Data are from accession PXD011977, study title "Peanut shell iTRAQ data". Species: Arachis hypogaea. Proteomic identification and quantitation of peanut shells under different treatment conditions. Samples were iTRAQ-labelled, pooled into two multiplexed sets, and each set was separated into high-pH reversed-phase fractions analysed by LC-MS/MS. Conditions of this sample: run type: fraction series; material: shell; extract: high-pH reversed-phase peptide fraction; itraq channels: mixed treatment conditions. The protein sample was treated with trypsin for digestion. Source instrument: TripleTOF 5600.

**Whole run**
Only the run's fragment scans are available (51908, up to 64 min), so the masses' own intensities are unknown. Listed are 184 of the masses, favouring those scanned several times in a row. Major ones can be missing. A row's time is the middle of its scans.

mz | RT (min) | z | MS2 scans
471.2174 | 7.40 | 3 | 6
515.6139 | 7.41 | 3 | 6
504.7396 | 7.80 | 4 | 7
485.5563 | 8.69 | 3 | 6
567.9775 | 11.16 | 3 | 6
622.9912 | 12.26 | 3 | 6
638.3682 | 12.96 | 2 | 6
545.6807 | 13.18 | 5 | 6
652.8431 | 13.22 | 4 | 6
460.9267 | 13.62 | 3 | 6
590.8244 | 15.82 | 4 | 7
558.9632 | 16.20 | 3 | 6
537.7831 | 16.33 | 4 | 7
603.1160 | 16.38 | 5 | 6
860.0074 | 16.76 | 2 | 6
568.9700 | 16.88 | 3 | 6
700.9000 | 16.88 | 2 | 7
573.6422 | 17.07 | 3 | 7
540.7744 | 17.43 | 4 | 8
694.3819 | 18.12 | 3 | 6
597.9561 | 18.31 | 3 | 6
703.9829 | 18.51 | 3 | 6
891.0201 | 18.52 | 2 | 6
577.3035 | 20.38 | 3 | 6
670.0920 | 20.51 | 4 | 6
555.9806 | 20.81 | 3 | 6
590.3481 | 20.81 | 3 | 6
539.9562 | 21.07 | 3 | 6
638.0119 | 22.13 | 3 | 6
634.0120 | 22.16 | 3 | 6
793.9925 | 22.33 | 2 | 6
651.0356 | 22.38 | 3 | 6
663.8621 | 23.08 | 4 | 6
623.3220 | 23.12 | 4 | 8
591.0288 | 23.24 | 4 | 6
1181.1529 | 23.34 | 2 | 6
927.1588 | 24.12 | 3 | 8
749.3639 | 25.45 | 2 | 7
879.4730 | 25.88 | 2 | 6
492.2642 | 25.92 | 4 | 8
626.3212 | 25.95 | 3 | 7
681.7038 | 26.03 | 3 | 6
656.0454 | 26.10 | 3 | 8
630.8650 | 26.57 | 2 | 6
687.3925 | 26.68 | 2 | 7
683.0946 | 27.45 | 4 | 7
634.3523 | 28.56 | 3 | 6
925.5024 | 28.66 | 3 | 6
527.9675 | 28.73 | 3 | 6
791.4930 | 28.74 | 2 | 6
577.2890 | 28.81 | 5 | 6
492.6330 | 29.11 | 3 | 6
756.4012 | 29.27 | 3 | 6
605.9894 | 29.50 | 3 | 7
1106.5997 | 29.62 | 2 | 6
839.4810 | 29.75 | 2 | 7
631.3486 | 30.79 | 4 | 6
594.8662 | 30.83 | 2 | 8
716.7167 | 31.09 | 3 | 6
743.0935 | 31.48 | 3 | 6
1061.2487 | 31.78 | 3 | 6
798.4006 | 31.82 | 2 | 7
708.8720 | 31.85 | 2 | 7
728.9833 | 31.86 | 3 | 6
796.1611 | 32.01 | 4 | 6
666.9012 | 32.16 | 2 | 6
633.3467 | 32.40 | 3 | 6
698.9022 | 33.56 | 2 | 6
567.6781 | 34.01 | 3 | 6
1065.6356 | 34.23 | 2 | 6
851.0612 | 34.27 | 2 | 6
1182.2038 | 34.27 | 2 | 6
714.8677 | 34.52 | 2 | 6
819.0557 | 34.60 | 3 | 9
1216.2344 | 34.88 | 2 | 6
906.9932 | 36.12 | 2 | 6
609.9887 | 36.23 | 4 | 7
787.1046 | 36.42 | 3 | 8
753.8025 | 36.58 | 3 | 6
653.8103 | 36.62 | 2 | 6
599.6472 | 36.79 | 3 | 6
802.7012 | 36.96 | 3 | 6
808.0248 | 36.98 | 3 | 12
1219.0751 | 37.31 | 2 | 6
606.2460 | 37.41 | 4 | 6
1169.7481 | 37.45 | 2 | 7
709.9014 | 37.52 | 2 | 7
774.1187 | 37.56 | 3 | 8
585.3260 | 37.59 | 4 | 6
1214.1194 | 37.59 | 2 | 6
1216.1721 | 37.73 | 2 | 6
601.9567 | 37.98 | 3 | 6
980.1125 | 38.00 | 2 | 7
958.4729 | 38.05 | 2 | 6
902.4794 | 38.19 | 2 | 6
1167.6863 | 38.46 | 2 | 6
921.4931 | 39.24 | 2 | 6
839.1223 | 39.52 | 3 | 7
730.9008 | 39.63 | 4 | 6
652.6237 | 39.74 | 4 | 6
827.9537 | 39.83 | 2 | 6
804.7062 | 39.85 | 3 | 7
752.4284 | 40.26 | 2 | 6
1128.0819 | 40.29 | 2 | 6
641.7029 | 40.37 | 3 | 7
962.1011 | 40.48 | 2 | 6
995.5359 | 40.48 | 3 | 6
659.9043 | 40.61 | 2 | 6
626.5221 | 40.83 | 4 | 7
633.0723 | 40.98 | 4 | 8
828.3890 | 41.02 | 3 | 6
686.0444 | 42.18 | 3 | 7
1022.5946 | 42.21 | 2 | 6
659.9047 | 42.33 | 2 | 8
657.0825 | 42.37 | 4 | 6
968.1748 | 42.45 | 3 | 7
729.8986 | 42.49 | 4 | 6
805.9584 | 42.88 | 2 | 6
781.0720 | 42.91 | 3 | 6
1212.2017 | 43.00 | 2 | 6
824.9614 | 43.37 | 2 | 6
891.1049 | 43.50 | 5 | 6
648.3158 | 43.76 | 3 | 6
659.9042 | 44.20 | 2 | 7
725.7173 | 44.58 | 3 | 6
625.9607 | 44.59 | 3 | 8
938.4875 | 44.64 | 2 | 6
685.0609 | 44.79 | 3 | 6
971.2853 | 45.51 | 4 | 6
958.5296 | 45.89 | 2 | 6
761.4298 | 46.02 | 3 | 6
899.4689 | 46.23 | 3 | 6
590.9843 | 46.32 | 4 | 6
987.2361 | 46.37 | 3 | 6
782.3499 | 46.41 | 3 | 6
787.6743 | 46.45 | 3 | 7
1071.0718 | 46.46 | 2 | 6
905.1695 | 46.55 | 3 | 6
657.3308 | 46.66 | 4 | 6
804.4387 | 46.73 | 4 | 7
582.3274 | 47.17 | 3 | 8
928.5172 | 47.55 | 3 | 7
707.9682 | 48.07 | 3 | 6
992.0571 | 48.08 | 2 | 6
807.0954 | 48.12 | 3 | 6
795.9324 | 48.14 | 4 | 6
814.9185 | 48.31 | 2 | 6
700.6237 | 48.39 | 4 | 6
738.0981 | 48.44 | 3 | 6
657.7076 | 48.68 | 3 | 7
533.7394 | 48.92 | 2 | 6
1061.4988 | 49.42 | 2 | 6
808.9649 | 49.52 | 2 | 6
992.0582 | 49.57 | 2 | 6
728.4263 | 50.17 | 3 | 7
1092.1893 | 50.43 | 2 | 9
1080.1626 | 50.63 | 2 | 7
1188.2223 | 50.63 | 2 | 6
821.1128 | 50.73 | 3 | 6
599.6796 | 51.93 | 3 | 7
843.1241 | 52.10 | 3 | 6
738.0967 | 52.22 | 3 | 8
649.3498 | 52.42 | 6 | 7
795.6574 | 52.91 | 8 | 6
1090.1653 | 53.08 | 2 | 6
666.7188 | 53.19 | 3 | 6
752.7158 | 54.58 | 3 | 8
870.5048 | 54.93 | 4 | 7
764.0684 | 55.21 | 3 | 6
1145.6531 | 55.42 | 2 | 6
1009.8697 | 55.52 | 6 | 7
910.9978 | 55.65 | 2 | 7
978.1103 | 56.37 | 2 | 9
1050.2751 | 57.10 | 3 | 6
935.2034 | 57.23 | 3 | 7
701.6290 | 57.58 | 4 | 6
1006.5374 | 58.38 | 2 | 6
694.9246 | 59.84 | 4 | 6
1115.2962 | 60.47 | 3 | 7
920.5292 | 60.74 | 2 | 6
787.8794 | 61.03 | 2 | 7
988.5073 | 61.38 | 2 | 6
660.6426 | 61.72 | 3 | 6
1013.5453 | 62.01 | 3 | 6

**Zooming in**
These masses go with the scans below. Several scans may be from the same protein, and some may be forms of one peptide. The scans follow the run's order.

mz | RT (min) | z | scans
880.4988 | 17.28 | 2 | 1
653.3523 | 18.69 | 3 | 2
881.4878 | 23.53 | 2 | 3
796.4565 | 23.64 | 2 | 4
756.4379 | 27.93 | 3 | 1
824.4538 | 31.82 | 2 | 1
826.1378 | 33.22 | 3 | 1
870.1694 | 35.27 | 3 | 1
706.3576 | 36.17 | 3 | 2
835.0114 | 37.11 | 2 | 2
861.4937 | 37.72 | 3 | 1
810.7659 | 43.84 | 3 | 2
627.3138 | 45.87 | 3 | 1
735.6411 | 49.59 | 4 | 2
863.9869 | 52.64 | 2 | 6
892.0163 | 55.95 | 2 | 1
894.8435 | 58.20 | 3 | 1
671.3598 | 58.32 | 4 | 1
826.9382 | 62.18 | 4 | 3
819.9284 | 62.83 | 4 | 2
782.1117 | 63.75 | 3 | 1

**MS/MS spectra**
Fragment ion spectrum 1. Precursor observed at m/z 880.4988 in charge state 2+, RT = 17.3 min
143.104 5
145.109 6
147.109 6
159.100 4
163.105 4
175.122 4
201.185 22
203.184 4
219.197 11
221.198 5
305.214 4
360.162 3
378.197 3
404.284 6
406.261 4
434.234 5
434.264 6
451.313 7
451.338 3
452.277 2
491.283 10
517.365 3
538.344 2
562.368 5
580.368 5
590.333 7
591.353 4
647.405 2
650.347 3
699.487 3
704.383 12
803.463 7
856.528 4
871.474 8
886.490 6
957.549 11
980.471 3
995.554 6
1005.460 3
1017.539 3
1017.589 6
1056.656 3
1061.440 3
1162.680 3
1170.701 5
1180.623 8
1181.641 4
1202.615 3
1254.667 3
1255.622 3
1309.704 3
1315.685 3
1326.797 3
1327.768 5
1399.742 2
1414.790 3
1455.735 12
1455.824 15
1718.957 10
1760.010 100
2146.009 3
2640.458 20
Candidate sequences:
#1 (itraq8)-EGVNVTLYEK(itraq8) 0.90
Protein: Tuberculostearic acid methyltransferase (DS421_19g661060, A0A6B9VA64)
Explained peaks: 451.31 [y1] | 580.37 [y2] | 856.53 [y4] | 957.55 [y5] | 434.26 [b1] | 491.28 [b2] | 704.38 [b4] | 803.46 [b5] | 1017.59 [b7] | 1309.70 [b9] | 886.49 [b6-H2O] | 406.26 [a1] | 1760.01 [prec] | 305.21 [intact tag]

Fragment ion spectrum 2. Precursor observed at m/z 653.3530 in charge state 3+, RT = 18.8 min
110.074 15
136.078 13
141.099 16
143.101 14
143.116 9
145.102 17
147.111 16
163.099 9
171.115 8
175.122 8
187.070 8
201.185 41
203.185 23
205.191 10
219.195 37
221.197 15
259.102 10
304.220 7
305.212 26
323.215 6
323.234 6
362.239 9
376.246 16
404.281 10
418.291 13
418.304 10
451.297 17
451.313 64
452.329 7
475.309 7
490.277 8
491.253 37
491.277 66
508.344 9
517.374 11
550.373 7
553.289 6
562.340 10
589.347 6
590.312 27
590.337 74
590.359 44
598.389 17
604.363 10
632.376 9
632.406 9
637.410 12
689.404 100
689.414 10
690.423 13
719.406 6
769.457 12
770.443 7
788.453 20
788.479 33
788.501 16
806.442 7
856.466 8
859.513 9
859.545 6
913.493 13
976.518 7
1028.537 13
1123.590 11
Candidate sequences:
#1 (itraq8)-ADVVVAADGSGNFK(itraq8) 0.99
Protein: Pectinesterase (Ahy_A02g009573, A0A445EHF2)
Explained peaks: 451.31 [y1] | 598.39 [y2] | 769.46 [y4] | 913.49 [y6] | 1028.54 [y7] | 376.25 [b1] | 491.28 [b2] | 590.34 [b3] | 689.41 [b4] | 788.48 [b5] | 859.51 [b6] | 562.34 [a3] | 259.10 [SGN internal] | 305.21 [intact tag]

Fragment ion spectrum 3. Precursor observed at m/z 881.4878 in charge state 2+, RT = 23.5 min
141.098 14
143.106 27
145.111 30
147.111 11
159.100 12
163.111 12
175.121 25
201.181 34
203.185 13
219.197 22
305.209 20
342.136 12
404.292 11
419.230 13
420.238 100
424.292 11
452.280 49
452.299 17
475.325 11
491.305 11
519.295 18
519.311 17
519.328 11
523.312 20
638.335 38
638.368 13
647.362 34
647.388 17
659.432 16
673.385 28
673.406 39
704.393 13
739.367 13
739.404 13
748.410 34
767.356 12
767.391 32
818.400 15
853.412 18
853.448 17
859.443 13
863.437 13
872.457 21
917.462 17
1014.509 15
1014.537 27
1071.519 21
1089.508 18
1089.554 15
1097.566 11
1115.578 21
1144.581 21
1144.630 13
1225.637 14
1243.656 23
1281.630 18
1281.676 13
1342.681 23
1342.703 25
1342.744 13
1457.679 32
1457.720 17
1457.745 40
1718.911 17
Candidate sequences:
#1 (itraq8)-DVQTPEDILNASR 0.99
Protein: Imidazole glycerol phosphate synthase hisHF (Ahy_A07g031270, A0A445C3F2)
Explained peaks: 175.12 [y1] | 673.41 [y6] | 917.46 [y8] | 1014.51 [y9] | 1115.58 [y10] | 1243.66 [y11] | 1342.70 [y12] | 420.24 [b1] | 519.31 [b2] | 647.36 [b3] | 748.41 [b4] | 1089.55 [b7] | 1097.57 [y10-H2O] | 1225.64 [y11-H2O] | 1071.52 [b7-H2O] | 491.31 [a2] | 872.46 [prec-H2O++]

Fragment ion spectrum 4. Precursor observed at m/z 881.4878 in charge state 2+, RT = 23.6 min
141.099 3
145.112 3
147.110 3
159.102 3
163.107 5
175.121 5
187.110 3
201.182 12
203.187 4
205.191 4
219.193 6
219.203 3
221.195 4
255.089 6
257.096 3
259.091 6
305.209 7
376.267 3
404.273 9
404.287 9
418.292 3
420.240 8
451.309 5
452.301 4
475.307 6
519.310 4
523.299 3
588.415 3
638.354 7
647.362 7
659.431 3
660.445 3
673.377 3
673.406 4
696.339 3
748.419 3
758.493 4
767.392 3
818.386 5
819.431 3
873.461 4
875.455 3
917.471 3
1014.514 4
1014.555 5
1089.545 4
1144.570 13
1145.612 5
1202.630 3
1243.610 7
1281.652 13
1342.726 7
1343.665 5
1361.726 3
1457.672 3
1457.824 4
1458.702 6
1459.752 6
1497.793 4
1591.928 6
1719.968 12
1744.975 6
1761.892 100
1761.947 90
Same precursor as scan 3 and at about the same time. The peaks in common include scan 3's b2, b3, b4, b7, y1, y6, y8 and y9.
Candidate sequences:
#1 (itraq8)-DVQTPEDILNASR 0.90
Protein: Imidazole glycerol phosphate synthase hisHF (Ahy_A07g031270, A0A445C3F2)
Explained peaks: 175.12 [y1] | 673.41 [y6] | 917.47 [y8] | 1014.51 [y9] | 1243.61 [y11] | 420.24 [b1] | 519.31 [b2] | 647.36 [b3] | 748.42 [b4] | 1089.55 [b7] | 1202.63 [b8] | 1761.95 [prec]

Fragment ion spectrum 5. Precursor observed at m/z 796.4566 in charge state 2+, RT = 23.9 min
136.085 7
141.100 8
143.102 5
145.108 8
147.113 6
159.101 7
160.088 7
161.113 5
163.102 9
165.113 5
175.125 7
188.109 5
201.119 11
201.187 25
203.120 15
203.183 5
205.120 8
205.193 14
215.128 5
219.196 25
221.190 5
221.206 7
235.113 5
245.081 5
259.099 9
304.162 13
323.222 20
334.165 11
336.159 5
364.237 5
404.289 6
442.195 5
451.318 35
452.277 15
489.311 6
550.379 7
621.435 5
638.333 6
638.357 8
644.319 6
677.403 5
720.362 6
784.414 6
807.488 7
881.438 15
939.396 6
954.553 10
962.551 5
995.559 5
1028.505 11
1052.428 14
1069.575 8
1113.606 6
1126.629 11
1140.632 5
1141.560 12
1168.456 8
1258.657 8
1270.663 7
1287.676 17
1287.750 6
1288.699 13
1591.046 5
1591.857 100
Candidate sequences:
#1 (itraq8)-FADENFIK(itraq8) 0.99
Protein: Peptidyl-prolyl cis-trans isomerase (Ahy_B09g098848, A0A444XS96)
Explained peaks: 451.32 [y1] | 954.55 [y5] | 1069.58 [y6] | 1140.63 [y7] | 452.28 [b1] | 638.36 [b3] | 881.44 [b5] | 1028.51 [b6]

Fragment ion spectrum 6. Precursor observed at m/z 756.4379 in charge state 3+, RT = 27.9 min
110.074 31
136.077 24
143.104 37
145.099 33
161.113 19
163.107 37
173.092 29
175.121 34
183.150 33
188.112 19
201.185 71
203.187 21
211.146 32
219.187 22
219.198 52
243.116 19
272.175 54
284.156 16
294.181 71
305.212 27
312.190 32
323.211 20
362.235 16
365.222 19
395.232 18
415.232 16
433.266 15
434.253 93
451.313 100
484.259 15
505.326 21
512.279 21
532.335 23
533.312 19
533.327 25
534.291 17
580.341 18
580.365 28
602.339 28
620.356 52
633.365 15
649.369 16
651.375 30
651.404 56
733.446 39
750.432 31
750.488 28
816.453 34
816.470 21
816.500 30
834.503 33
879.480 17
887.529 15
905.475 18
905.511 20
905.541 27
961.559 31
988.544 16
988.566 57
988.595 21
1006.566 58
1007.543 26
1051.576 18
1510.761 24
Candidate sequences:
#1 (itraq8)-EVSLTATPLTAEVAEK(itraq8) 0.99
Protein: Enoyl-CoA hydratase (Ahy_A01g001081, A0A445AWI9)
Explained peaks: 451.31 [y1] | 580.37 [y2] | 651.40 [y3] | 1051.58 [y7] | 434.25 [b1] | 533.33 [b2] | 620.36 [b3] | 733.45 [b4] | 834.50 [b5] | 905.51 [b6] | 1006.57 [b7] | 602.34 [b3-H2O] | 816.47 [b5-H2O] | 887.53 [b6-H2O] | 988.57 [b7-H2O] | 505.33 [a2] | 750.43 [prec-H2O+++] | 294.18 [TPL-H2O internal] | 312.19 [TPL internal] | 305.21 [intact tag]

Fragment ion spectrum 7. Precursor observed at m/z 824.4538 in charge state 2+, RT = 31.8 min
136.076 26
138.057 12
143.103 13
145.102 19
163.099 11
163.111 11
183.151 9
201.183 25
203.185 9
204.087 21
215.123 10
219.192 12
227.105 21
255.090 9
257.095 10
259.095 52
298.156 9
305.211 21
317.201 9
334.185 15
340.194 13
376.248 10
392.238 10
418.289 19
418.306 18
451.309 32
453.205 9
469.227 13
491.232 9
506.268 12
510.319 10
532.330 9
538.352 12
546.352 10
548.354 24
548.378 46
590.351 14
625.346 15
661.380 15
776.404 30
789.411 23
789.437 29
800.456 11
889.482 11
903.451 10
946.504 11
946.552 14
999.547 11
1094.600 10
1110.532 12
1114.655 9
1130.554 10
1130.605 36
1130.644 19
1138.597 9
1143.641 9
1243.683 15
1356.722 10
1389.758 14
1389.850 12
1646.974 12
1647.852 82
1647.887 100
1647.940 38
Candidate sequences:
#1 (itraq8)-LWEDFDSK(itraq8) 0.30
Protein: Conserved oligomeric Golgi complex subunit 7 (Ahy_B03g067537, A0A445A727), if the peptide is right
Explained peaks: 451.31 [y1] | 538.35 [y2] | 800.46 [y4] | 418.29 [b1] | 1110.53 [b6] | 305.21 [intact tag]

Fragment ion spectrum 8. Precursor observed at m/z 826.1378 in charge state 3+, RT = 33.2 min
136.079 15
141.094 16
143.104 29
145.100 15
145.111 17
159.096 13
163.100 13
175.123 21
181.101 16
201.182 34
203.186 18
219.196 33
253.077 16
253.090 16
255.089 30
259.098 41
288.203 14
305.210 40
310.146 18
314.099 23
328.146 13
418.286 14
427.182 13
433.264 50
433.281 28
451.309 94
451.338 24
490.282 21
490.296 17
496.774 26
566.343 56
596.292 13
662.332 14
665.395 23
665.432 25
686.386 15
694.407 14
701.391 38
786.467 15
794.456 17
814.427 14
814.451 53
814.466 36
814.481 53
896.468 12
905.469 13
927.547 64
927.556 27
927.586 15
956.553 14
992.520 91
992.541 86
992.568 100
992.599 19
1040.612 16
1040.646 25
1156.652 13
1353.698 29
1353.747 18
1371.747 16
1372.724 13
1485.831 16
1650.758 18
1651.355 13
Candidate sequences:
#1 (itraq8)-QGPNILLDDTLPTEVDK(itraq8) 0.99
Protein: SNU114 homolog (Ahy_A01g001309, A0A445EN56)
Explained peaks: 451.31 [y1] | 566.34 [y2] | 794.46 [y4] | 992.57 [y6] | 496.77 [y6++] | 433.26 [b1] | 490.30 [b2] | 701.39 [b4] | 814.47 [b5] | 927.56 [b6] | 1040.65 [b7] | 1371.75 [b10] | 1353.75 [b10-H2O] | 305.21 [intact tag]

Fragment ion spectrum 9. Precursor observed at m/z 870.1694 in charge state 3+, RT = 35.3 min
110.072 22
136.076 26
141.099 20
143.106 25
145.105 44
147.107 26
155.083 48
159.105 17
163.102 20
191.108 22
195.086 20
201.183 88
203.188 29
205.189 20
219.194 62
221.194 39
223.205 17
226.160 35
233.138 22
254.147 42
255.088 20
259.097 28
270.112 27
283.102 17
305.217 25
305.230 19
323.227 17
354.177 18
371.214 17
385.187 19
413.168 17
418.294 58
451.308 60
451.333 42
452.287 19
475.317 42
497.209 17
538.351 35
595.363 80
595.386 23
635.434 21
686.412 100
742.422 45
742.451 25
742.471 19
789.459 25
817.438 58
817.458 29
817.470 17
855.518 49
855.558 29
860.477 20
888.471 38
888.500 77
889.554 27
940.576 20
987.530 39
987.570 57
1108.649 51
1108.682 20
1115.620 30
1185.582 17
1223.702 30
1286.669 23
Candidate sequences:
#1 (itraq8)-LGPNMAVQGNVDPGVLFGSK(itraq8) 0.99
Protein: a variant or close relative of Uroporphyrinogen decarboxylase (Ahy_B07g088154, A0A444YDT6)
Explained peaks: 226.16 [y1++] | 538.35 [y2] | 595.36 [y3] | 742.45 [y4] | 855.52 [y5] | 1108.68 [y8] | 1223.70 [y9] | 418.29 [b1] | 475.32 [b2] | 686.41 [b4] | 817.46 [b5] | 888.50 [b6] | 987.57 [b7] | 1115.62 [b8] | 1286.67 [b10] | 789.46 [a5]

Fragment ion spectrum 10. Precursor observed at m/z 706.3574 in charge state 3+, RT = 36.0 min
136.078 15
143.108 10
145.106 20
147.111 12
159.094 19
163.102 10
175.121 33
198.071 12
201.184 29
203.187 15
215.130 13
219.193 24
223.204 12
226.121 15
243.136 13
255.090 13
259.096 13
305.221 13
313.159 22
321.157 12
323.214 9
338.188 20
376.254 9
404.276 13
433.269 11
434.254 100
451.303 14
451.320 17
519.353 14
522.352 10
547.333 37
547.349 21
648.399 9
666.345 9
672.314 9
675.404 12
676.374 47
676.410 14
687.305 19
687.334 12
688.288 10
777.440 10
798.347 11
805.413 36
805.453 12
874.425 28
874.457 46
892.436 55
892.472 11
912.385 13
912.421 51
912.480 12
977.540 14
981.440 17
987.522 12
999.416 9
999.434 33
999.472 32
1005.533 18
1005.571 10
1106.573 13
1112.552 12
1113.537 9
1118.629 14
Candidate sequences:
#1 (itraq8)-ELEESLISPQSFDRY 0.99
Protein: Uncharacterized protein (Ahy_B03g062459, A0A444ZUC3)
Explained peaks: 338.19 [y2] | 687.31 [y5] | 912.42 [y7] | 999.47 [y8] | 1112.55 [y9] | 434.25 [b1] | 547.33 [b2] | 676.37 [b3] | 805.41 [b4] | 892.47 [b5] | 1005.53 [b6] | 1118.63 [b7] | 321.16 [y2-NH3] | 798.35 [y6-NH3] | 981.44 [y8-H2O] | 874.46 [b5-H2O] | 987.52 [b6-H2O] | 519.35 [a2] | 648.40 [a3] | 977.54 [a6] | 136.08 [imm. Y]

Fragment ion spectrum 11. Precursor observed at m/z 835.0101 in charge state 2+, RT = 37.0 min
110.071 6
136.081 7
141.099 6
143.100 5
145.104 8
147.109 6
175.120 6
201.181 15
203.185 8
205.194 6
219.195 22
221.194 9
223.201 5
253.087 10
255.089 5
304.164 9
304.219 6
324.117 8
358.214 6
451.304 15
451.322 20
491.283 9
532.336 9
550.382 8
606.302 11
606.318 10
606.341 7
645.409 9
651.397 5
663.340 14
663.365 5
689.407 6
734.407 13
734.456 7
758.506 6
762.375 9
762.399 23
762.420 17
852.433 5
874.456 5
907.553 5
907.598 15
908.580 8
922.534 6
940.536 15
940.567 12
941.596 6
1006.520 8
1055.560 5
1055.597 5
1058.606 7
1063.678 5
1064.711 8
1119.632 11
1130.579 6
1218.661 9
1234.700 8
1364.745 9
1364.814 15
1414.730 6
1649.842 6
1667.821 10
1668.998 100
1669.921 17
Candidate sequences:
#1 (itraq8)-WDGVPFLVK(itraq8) 0.99
Protein: Glucose-6-phosphate 1-dehydrogenase (Ahy_A06g027291, A0A445CN56)
Explained peaks: 451.32 [y1] | 550.38 [y2] | 907.60 [y5] | 1063.68 [y7] | 532.34 [y7++] | 491.28 [b1] | 606.32 [b2] | 663.34 [b3] | 762.40 [b4] | 1006.52 [b6] | 1119.63 [b7] | 1218.66 [b8] | 734.41 [a4]

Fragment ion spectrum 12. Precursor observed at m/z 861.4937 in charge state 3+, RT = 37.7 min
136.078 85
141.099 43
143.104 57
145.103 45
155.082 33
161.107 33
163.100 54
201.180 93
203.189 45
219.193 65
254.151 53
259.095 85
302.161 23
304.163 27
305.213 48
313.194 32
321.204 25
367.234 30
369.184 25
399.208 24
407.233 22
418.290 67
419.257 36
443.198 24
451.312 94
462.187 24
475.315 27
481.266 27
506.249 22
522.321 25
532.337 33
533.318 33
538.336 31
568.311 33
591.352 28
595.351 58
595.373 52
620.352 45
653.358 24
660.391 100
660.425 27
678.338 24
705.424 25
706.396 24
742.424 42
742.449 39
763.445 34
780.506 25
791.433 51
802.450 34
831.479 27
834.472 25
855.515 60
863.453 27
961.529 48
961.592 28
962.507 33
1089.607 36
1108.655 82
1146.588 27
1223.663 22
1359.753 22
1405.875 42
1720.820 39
Candidate sequences:
#1 (itraq8)-LGANMAVQGNVDPGVLFGSK(itraq8) 0.99
Protein: Uroporphyrinogen decarboxylase (Ahy_B07g088154, A0A444YDT6)
Explained peaks: 451.31 [y1] | 538.34 [y2] | 595.37 [y3] | 742.45 [y4] | 855.52 [y5] | 1108.66 [y8] | 1223.66 [y9] | 418.29 [b1] | 475.32 [b2] | 660.39 [b4] | 791.43 [b5] | 961.53 [b7] | 1089.61 [b8] | 1359.75 [b11] | 419.26 [y5-H2O++] | 653.36 [y10-NH3++] | 802.45 [y13-H2O++] | 367.23 [PGVL internal]

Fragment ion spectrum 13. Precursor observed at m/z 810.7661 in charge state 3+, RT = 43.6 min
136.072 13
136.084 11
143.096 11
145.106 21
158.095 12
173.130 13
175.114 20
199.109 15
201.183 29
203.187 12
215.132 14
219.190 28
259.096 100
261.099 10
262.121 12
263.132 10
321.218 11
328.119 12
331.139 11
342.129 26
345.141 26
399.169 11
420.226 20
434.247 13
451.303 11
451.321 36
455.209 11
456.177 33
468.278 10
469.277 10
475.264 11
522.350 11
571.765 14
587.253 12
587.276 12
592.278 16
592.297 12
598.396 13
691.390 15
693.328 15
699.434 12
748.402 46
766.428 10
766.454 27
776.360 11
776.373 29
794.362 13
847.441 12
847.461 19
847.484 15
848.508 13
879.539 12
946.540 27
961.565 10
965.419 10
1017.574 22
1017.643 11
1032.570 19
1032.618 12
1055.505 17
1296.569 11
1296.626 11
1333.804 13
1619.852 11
Candidate sequences:
#1 (itraq8)-DGDTTFNSATVAVVGANFLAR 0.90
Protein: Pectinesterase (Ahy_A02g009573, A0A445EHF2)
Explained peaks: 691.39 [y6] | 748.40 [y7] | 847.48 [y8] | 946.54 [y9] | 1017.57 [y10] | 592.30 [b3] | 693.33 [b4] | 1055.51 [b7] | 158.10 [y1-NH3] | 1619.85 [y16-NH3] | 776.37 [b5-H2O] | 1296.63 [b10-H2O]

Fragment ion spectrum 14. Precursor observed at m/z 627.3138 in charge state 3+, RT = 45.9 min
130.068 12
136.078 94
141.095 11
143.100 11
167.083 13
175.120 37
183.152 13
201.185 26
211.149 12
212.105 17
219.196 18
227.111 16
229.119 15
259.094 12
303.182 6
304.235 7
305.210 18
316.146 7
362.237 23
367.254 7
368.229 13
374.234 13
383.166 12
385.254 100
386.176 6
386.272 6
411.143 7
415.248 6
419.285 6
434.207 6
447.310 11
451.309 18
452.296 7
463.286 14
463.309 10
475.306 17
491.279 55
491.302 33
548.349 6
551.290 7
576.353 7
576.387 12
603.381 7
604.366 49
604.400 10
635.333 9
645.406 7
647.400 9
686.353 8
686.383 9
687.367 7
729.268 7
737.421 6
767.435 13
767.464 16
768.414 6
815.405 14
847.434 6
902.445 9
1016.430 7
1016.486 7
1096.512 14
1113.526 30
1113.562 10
Candidate sequences:
#1 (itraq8)-WLYPNSEWDPLR 0.99
Protein: a variant or close relative of AMP-dependent synthetase/ligase domain-containing protein (Ahy_B07g087413, A0A444YC36)
Explained peaks: 175.12 [y1] | 385.25 [y3] | 686.35 [y5] | 815.41 [y6] | 902.45 [y7] | 1016.49 [y8] | 1113.53 [y9] | 491.30 [b1] | 604.37 [b2] | 767.44 [b3] | 368.23 [y3-NH3] | 1096.51 [y9-NH3] | 576.39 [a2] | 136.08 [imm. Y] | 305.21 [intact tag]

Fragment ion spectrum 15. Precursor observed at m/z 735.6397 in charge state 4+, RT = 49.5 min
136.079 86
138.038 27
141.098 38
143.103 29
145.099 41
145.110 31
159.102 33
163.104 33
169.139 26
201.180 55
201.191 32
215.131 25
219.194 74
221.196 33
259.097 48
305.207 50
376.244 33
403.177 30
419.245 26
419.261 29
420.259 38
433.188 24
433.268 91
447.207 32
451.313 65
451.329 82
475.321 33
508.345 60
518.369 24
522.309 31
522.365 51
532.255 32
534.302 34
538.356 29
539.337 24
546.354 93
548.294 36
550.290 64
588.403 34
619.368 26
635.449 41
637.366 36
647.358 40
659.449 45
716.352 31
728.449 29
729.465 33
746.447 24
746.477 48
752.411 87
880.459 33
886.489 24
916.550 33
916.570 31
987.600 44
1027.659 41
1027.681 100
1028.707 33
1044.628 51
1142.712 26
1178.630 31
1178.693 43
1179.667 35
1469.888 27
Candidate sequences:
#1 (itraq8)-QILSLGAGFDTTYFQLQDEGK(itraq8) 0.99
Protein: Leucine carboxyl methyltransferase 1 homolog (Ahy_B04g073424, A0A444ZQD8)
Explained peaks: 451.31 [y1] | 508.35 [y2] | 637.37 [y3] | 752.41 [y4] | 880.46 [y5] | 433.27 [b1] | 546.35 [b2] | 659.45 [b3] | 746.48 [b4] | 916.57 [b6] | 987.60 [b7] | 1044.63 [b8] | 619.37 [y3-H2O] | 728.45 [b4-H2O] | 518.37 [a2]

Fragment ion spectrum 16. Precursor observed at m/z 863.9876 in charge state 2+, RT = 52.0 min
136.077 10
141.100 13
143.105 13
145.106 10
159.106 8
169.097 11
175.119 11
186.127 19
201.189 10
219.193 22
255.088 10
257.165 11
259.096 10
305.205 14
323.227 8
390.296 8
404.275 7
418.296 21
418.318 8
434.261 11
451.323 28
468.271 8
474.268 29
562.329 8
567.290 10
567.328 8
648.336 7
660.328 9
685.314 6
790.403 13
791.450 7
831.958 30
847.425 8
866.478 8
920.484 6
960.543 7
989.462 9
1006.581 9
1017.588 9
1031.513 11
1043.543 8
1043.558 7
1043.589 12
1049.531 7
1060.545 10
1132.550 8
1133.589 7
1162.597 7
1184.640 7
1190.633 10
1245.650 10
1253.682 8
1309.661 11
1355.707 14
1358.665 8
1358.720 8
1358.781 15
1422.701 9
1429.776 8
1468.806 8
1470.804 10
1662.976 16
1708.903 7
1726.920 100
Candidate sequences:
#1 (itraq8)-IIM(ox)ELFADTTPR 0.99
Protein: Peptidyl-prolyl cis-trans isomerase (Ahy_B09g098848, A0A444XS96)
Explained peaks: 175.12 [y1] | 474.27 [y4] | 660.33 [y6] | 920.48 [y8] | 1049.53 [y9] | 1309.66 [y11] | 418.30 [b1] | 1253.68 [b8] | 1031.51 [y9-H2O] | 1245.65 [y11-CH4SO] | 390.30 [a1]

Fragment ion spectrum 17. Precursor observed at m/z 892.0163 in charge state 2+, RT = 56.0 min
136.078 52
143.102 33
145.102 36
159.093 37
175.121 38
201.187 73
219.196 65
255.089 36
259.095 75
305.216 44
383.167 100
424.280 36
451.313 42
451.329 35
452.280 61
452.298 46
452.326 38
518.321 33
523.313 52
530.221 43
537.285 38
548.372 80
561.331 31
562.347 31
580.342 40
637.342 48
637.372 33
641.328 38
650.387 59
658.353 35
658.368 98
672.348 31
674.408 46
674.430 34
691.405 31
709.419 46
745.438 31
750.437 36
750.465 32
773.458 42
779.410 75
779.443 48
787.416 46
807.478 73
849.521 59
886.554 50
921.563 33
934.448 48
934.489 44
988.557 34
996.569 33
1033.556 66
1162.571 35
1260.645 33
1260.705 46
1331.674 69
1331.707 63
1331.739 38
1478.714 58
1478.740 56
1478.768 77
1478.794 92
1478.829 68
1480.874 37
Candidate sequences:
#1 (itraq8)-FANLVFEPLWSR 0.99
Protein: Glucose-6-phosphate 1-dehydrogenase (Ahy_A06g027291, A0A445CN56)
Explained peaks: 175.12 [y1] | 658.37 [y5] | 787.42 [y6] | 934.49 [y7] | 1033.56 [y8] | 1331.71 [y11] | 452.28 [b1] | 523.31 [b2] | 637.37 [b3] | 750.44 [b4] | 849.52 [b5] | 996.57 [b6] | 641.33 [y5-NH3] | 424.28 [a1] | 159.09 [imm. W] | 305.22 [intact tag]

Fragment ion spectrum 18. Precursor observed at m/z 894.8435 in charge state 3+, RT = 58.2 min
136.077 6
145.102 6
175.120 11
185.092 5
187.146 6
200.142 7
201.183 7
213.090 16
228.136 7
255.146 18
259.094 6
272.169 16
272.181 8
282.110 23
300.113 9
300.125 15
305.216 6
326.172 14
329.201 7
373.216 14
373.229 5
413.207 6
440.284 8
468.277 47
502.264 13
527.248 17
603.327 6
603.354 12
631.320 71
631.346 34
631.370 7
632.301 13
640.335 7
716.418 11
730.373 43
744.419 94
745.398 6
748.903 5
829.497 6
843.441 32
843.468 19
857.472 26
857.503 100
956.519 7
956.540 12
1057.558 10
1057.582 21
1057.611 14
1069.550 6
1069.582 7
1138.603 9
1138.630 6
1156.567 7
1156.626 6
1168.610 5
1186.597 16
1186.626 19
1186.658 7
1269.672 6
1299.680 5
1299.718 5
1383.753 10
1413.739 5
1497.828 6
Candidate sequences:
#1 (itraq8)-YYILPDSLNLETLLVEETPR 0.99
Protein: Small nuclear ribonucleoprotein Sm D1 (Ahy_A06g026517, A0A445CKR6)
Explained peaks: 175.12 [y1] | 272.17 [y2] | 373.22 [y3] | 502.26 [y4] | 730.37 [y6] | 843.47 [y7] | 956.54 [y8] | 1057.58 [y9] | 1186.63 [y10] | 1299.72 [y11] | 1413.74 [y12] | 468.28 [b1] | 631.35 [b2] | 744.42 [b3] | 857.50 [b4] | 1069.58 [b6] | 1156.63 [b7] | 1383.75 [b9] | 255.15 [y2-NH3] | 1168.61 [y10-H2O] | 1138.60 [b7-H2O] | 440.28 [a1] | 603.35 [a2] | 716.42 [a3] | 228.14 [LN internal] | 259.09 [EE internal] | 326.17 [LPD internal] | 527.25 [PDSLN internal] | 136.08 [imm. Y]

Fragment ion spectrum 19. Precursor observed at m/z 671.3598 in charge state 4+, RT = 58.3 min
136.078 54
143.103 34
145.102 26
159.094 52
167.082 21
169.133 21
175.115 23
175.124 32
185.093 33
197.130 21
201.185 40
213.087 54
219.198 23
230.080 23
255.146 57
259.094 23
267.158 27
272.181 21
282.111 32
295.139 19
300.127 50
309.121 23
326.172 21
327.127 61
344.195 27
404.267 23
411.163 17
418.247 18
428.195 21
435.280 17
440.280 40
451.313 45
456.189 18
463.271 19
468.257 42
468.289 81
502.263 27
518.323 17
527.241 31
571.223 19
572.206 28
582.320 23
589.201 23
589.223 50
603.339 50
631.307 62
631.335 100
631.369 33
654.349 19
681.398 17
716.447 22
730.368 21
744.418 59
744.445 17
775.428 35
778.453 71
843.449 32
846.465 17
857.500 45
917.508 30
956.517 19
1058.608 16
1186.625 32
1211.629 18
The same neutral mass as scan 18, at another charge and at about the same time. Shared peaks include that scan's b2, b3, b4, y1, y4, y6, y7 and y10.
Candidate sequences:
#1 (itraq8)-YYILPDSLNLETLLVEETPR 0.90
Protein: Small nuclear ribonucleoprotein Sm D1 (Ahy_A06g026517, A0A445CKR6)
Explained peaks: 175.12 [y1] | 502.26 [y4] | 631.31 [y5] | 730.37 [y6] | 843.45 [y7] | 1186.63 [y10] | 631.34 [b2] | 744.42 [b3] | 857.50 [b4] | 255.15 [y2-NH3] | 440.28 [a1] | 603.34 [a2] | 527.24 [PDSLN internal]

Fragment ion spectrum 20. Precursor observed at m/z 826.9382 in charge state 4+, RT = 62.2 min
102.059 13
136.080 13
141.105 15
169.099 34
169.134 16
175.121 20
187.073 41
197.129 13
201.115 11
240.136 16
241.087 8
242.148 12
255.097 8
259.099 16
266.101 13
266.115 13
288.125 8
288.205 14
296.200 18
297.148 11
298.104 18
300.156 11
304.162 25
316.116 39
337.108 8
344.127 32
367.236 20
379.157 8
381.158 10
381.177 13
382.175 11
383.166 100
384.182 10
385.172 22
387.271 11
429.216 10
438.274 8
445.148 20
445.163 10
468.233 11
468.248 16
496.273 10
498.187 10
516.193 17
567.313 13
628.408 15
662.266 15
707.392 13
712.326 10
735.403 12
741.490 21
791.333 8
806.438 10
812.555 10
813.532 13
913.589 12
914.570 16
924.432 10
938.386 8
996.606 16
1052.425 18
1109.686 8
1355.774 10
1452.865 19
Candidate sequences:
#1 (ac)-SGEEAPVVAAEPAAPAIGEPMDIM(ox)TALQLVLR 0.55
#2 (ac)-SGEEAPVVAAEPAAPAIGEPM(ox)DIMTALQLVLR 0.35
Localization is not certain.
Protein: 40S ribosomal protein S12 (Ahy_B09g094638, A0A444XBV0)
Explained peaks under the best match: 175.12 [y1] | 288.21 [y2] | 387.27 [y3] | 628.41 [y5] | 741.49 [y6] | 812.56 [y7] | 913.59 [y8] | 187.07 [b2] | 316.12 [b3] | 445.16 [b4] | 516.19 [b5] | 712.33 [b7] | 1355.77 [y12-CH4SO] | 298.10 [b3-H2O] | 498.19 [b5-H2O] | 288.13 [a3] | 240.14 [PAA internal] | 296.20 [PVV internal] | 300.16 [IGE internal] | 344.13 [PMD internal] | 367.24 [APVV internal] | 438.27 [PVVAA internal] | 468.25 [PAIGE internal]

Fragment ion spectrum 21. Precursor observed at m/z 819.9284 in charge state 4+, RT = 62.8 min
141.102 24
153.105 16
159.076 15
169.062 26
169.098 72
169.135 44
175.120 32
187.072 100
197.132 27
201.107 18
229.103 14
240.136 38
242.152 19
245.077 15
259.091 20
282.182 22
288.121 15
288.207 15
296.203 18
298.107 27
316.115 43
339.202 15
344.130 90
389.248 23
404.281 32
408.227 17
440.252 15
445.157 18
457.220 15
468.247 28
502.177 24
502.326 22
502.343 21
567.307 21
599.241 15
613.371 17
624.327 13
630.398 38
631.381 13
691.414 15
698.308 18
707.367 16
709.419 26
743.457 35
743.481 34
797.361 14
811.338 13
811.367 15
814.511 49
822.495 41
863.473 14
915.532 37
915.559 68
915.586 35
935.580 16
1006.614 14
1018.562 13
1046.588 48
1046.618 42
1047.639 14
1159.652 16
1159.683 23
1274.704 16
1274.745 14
Candidate sequences:
#1 (ac)-AGEEGPVVAAEPAAPAIGEPM(ox)DIMTALQLTLR 0.80
#2 (ac)-AGEEGP(ox)VVAAEPAAPAIGEPMDIMTALQLTLR 0.05
Localization is not certain.
Protein: a variant or close relative of 40S ribosomal protein S12 (Ahy_B09g094638, A0A444XBV0)
Explained peaks under the best match: 175.12 [y1] | 288.21 [y2] | 389.25 [y3] | 502.34 [y4] | 630.40 [y5] | 743.48 [y6] | 814.51 [y7] | 915.56 [y8] | 1046.59 [y9] | 1159.68 [y10] | 1274.70 [y11] | 613.37 [y5-NH3] | 242.15 [VAA internal] | 282.18 [PAI internal] | 316.12 [GEE internal] | 339.20 [PAIG internal] | 468.25 [PAIGE internal]
Probable co-eluting peptide: (itraq8)-VFASIIAQLEED, charge 2, m/z 819.96; its peaks: 709.42 [b4] | 822.50 [b5] | 935.58 [b6] | 1006.61 [b7]

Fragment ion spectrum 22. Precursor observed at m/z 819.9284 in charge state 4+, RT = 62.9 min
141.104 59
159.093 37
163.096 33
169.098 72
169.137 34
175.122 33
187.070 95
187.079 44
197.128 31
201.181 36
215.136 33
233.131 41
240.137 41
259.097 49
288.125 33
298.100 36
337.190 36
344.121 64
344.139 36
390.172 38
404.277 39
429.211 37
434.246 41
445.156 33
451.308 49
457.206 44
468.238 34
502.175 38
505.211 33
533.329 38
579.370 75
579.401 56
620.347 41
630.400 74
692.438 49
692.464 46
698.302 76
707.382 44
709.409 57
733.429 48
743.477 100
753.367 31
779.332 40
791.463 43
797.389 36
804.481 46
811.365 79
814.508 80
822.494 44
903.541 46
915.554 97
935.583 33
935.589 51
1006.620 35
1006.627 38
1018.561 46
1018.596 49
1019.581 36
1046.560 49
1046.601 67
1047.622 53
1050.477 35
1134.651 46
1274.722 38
Candidate sequences:
#1 (ac)-AGEEGPVVAAEPAAPAIGEPM(ox)DIMTALQLTLR 0.55
Protein: a variant or close relative of 40S ribosomal protein S12 (Ahy_B09g094638, A0A444XBV0), if the peptide is right
Explained peaks: 175.12 [y1] | 630.40 [y5] | 743.48 [y6] | 814.51 [y7] | 915.55 [y8] | 1046.60 [y9] | 1274.72 [y11]

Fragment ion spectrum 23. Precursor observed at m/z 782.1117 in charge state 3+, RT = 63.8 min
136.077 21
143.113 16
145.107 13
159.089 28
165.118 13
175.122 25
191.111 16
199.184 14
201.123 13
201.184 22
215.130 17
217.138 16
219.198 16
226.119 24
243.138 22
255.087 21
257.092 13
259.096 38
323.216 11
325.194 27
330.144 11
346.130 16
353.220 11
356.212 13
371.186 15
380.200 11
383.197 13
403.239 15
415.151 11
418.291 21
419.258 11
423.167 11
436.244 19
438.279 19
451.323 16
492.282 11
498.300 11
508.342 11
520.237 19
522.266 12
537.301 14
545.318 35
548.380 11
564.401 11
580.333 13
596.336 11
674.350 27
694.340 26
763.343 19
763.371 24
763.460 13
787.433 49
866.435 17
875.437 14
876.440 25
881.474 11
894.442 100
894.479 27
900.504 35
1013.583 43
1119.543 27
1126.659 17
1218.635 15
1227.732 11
Candidate sequences:
#1 (itraq8)-MEESIPQVIILLEAAVER 0.90
Protein: Conserved oligomeric Golgi complex subunit 7 (Ahy_B03g067537, A0A445A727)
Explained peaks: 674.35 [y6] | 787.43 [y7] | 900.50 [y8] | 1013.58 [y9] | 694.34 [b3] | 894.44 [b5] | 1218.64 [b8] | 498.30 [y9-H2O++] | 763.37 [b4-H2O] | 876.44 [b5-H2O] | 537.30 [a2]

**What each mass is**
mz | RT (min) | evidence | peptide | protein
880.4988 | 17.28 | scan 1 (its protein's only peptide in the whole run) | (itraq8)-EGVNVTLYEK(itraq8) | Tuberculostearic acid methyltransferase (A0A6B9VA64) (rests on one peptide)
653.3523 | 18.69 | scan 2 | (itraq8)-ADVVVAADGSGNFK(itraq8) | Pectinesterase (A0A445EHF2)
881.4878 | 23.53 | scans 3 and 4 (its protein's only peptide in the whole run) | (itraq8)-DVQTPEDILNASR | Imidazole glycerol phosphate synthase hisHF (A0A445C3F2) (rests on one peptide)
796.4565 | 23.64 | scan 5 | (itraq8)-FADENFIK(itraq8) | Peptidyl-prolyl cis-trans isomerase (A0A444XS96)
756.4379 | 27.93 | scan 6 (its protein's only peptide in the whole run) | (itraq8)-EVSLTATPLTAEVAEK(itraq8) | Enoyl-CoA hydratase (A0A445AWI9) (rests on one peptide)
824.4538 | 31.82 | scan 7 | (itraq8)-LWEDFDSK(itraq8) (only a guess) | Conserved oligomeric Golgi complex subunit 7 (A0A445A727), if the peptide is right
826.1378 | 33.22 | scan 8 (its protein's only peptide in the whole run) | (itraq8)-QGPNILLDDTLPTEVDK(itraq8) | SNU114 homolog (A0A445EN56) (rests on one peptide)
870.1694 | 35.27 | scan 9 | (itraq8)-LGPNMAVQGNVDPGVLFGSK(itraq8) | a variant or close relative of Uroporphyrinogen decarboxylase (A0A444YDT6)
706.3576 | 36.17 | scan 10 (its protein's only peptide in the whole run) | (itraq8)-ELEESLISPQSFDRY | Uncharacterized protein (A0A444ZUC3) (rests on one peptide)
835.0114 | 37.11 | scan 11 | (itraq8)-WDGVPFLVK(itraq8) | Glucose-6-phosphate 1-dehydrogenase (A0A445CN56)
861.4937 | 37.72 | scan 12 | (itraq8)-LGANMAVQGNVDPGVLFGSK(itraq8) | Uroporphyrinogen decarboxylase (A0A444YDT6)
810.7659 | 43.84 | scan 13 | (itraq8)-DGDTTFNSATVAVVGANFLAR | Pectinesterase (A0A445EHF2)
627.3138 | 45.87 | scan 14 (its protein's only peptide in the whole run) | (itraq8)-WLYPNSEWDPLR | a variant or close relative of AMP-dependent synthetase/ligase domain-containing protein (A0A444YC36) (rests on one peptide)
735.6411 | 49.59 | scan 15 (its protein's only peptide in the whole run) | (itraq8)-QILSLGAGFDTTYFQLQDEGK(itraq8) | Leucine carboxyl methyltransferase 1 homolog (A0A444ZQD8) (rests on one peptide)
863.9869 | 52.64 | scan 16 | (itraq8)-IIM(ox)ELFADTTPR | Peptidyl-prolyl cis-trans isomerase (A0A444XS96)
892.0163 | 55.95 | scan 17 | (itraq8)-FANLVFEPLWSR | Glucose-6-phosphate 1-dehydrogenase (A0A445CN56)
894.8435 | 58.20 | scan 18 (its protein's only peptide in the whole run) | (itraq8)-YYILPDSLNLETLLVEETPR | Small nuclear ribonucleoprotein Sm D1 (A0A445CKR6) (rests on one peptide)
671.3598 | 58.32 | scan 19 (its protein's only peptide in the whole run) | (itraq8)-YYILPDSLNLETLLVEETPR | Small nuclear ribonucleoprotein Sm D1 (A0A445CKR6) (rests on one peptide)
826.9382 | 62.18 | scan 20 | (ac)-SGEEAPVVAAEPAAPAIGEPMDIM(ox)TALQLVLR (site uncertain) | 40S ribosomal protein S12 (A0A444XBV0)
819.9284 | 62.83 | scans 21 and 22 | (ac)-AGEEGPVVAAEPAAPAIGEPM(ox)DIMTALQLTLR (site uncertain) | a variant or close relative of 40S ribosomal protein S12 (A0A444XBV0)
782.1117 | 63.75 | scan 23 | (itraq8)-MEESIPQVIILLEAAVER | Conserved oligomeric Golgi complex subunit 7 (A0A445A727)

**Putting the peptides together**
- Scans 2 and 13: 2 peptides of Pectinesterase (Ahy_A02g009573, A0A445EHF2). These scans cover residues 288-301 and 360-380 of its 600 residues.
- Scans 5 and 16: 2 peptides of Peptidyl-prolyl cis-trans isomerase (Ahy_B09g098848, A0A444XS96). These scans cover residues 20-31 and 90-97 of its 226 residues.
- Scans 9 and 12: 2 peptides of Uroporphyrinogen decarboxylase (Ahy_B07g088154, A0A444YDT6) or of its close relatives.
- Scans 11 and 17: 2 peptides of Glucose-6-phosphate 1-dehydrogenase (Ahy_A06g027291, A0A445CN56). These scans cover residues 820-831 and 942-950 of its 1089 residues.
- Scans 20 and 21: 2 peptides of 40S ribosomal protein S12 (Ahy_B09g094638, A0A444XBV0) or of its close relatives. Scan 22 may belong here too.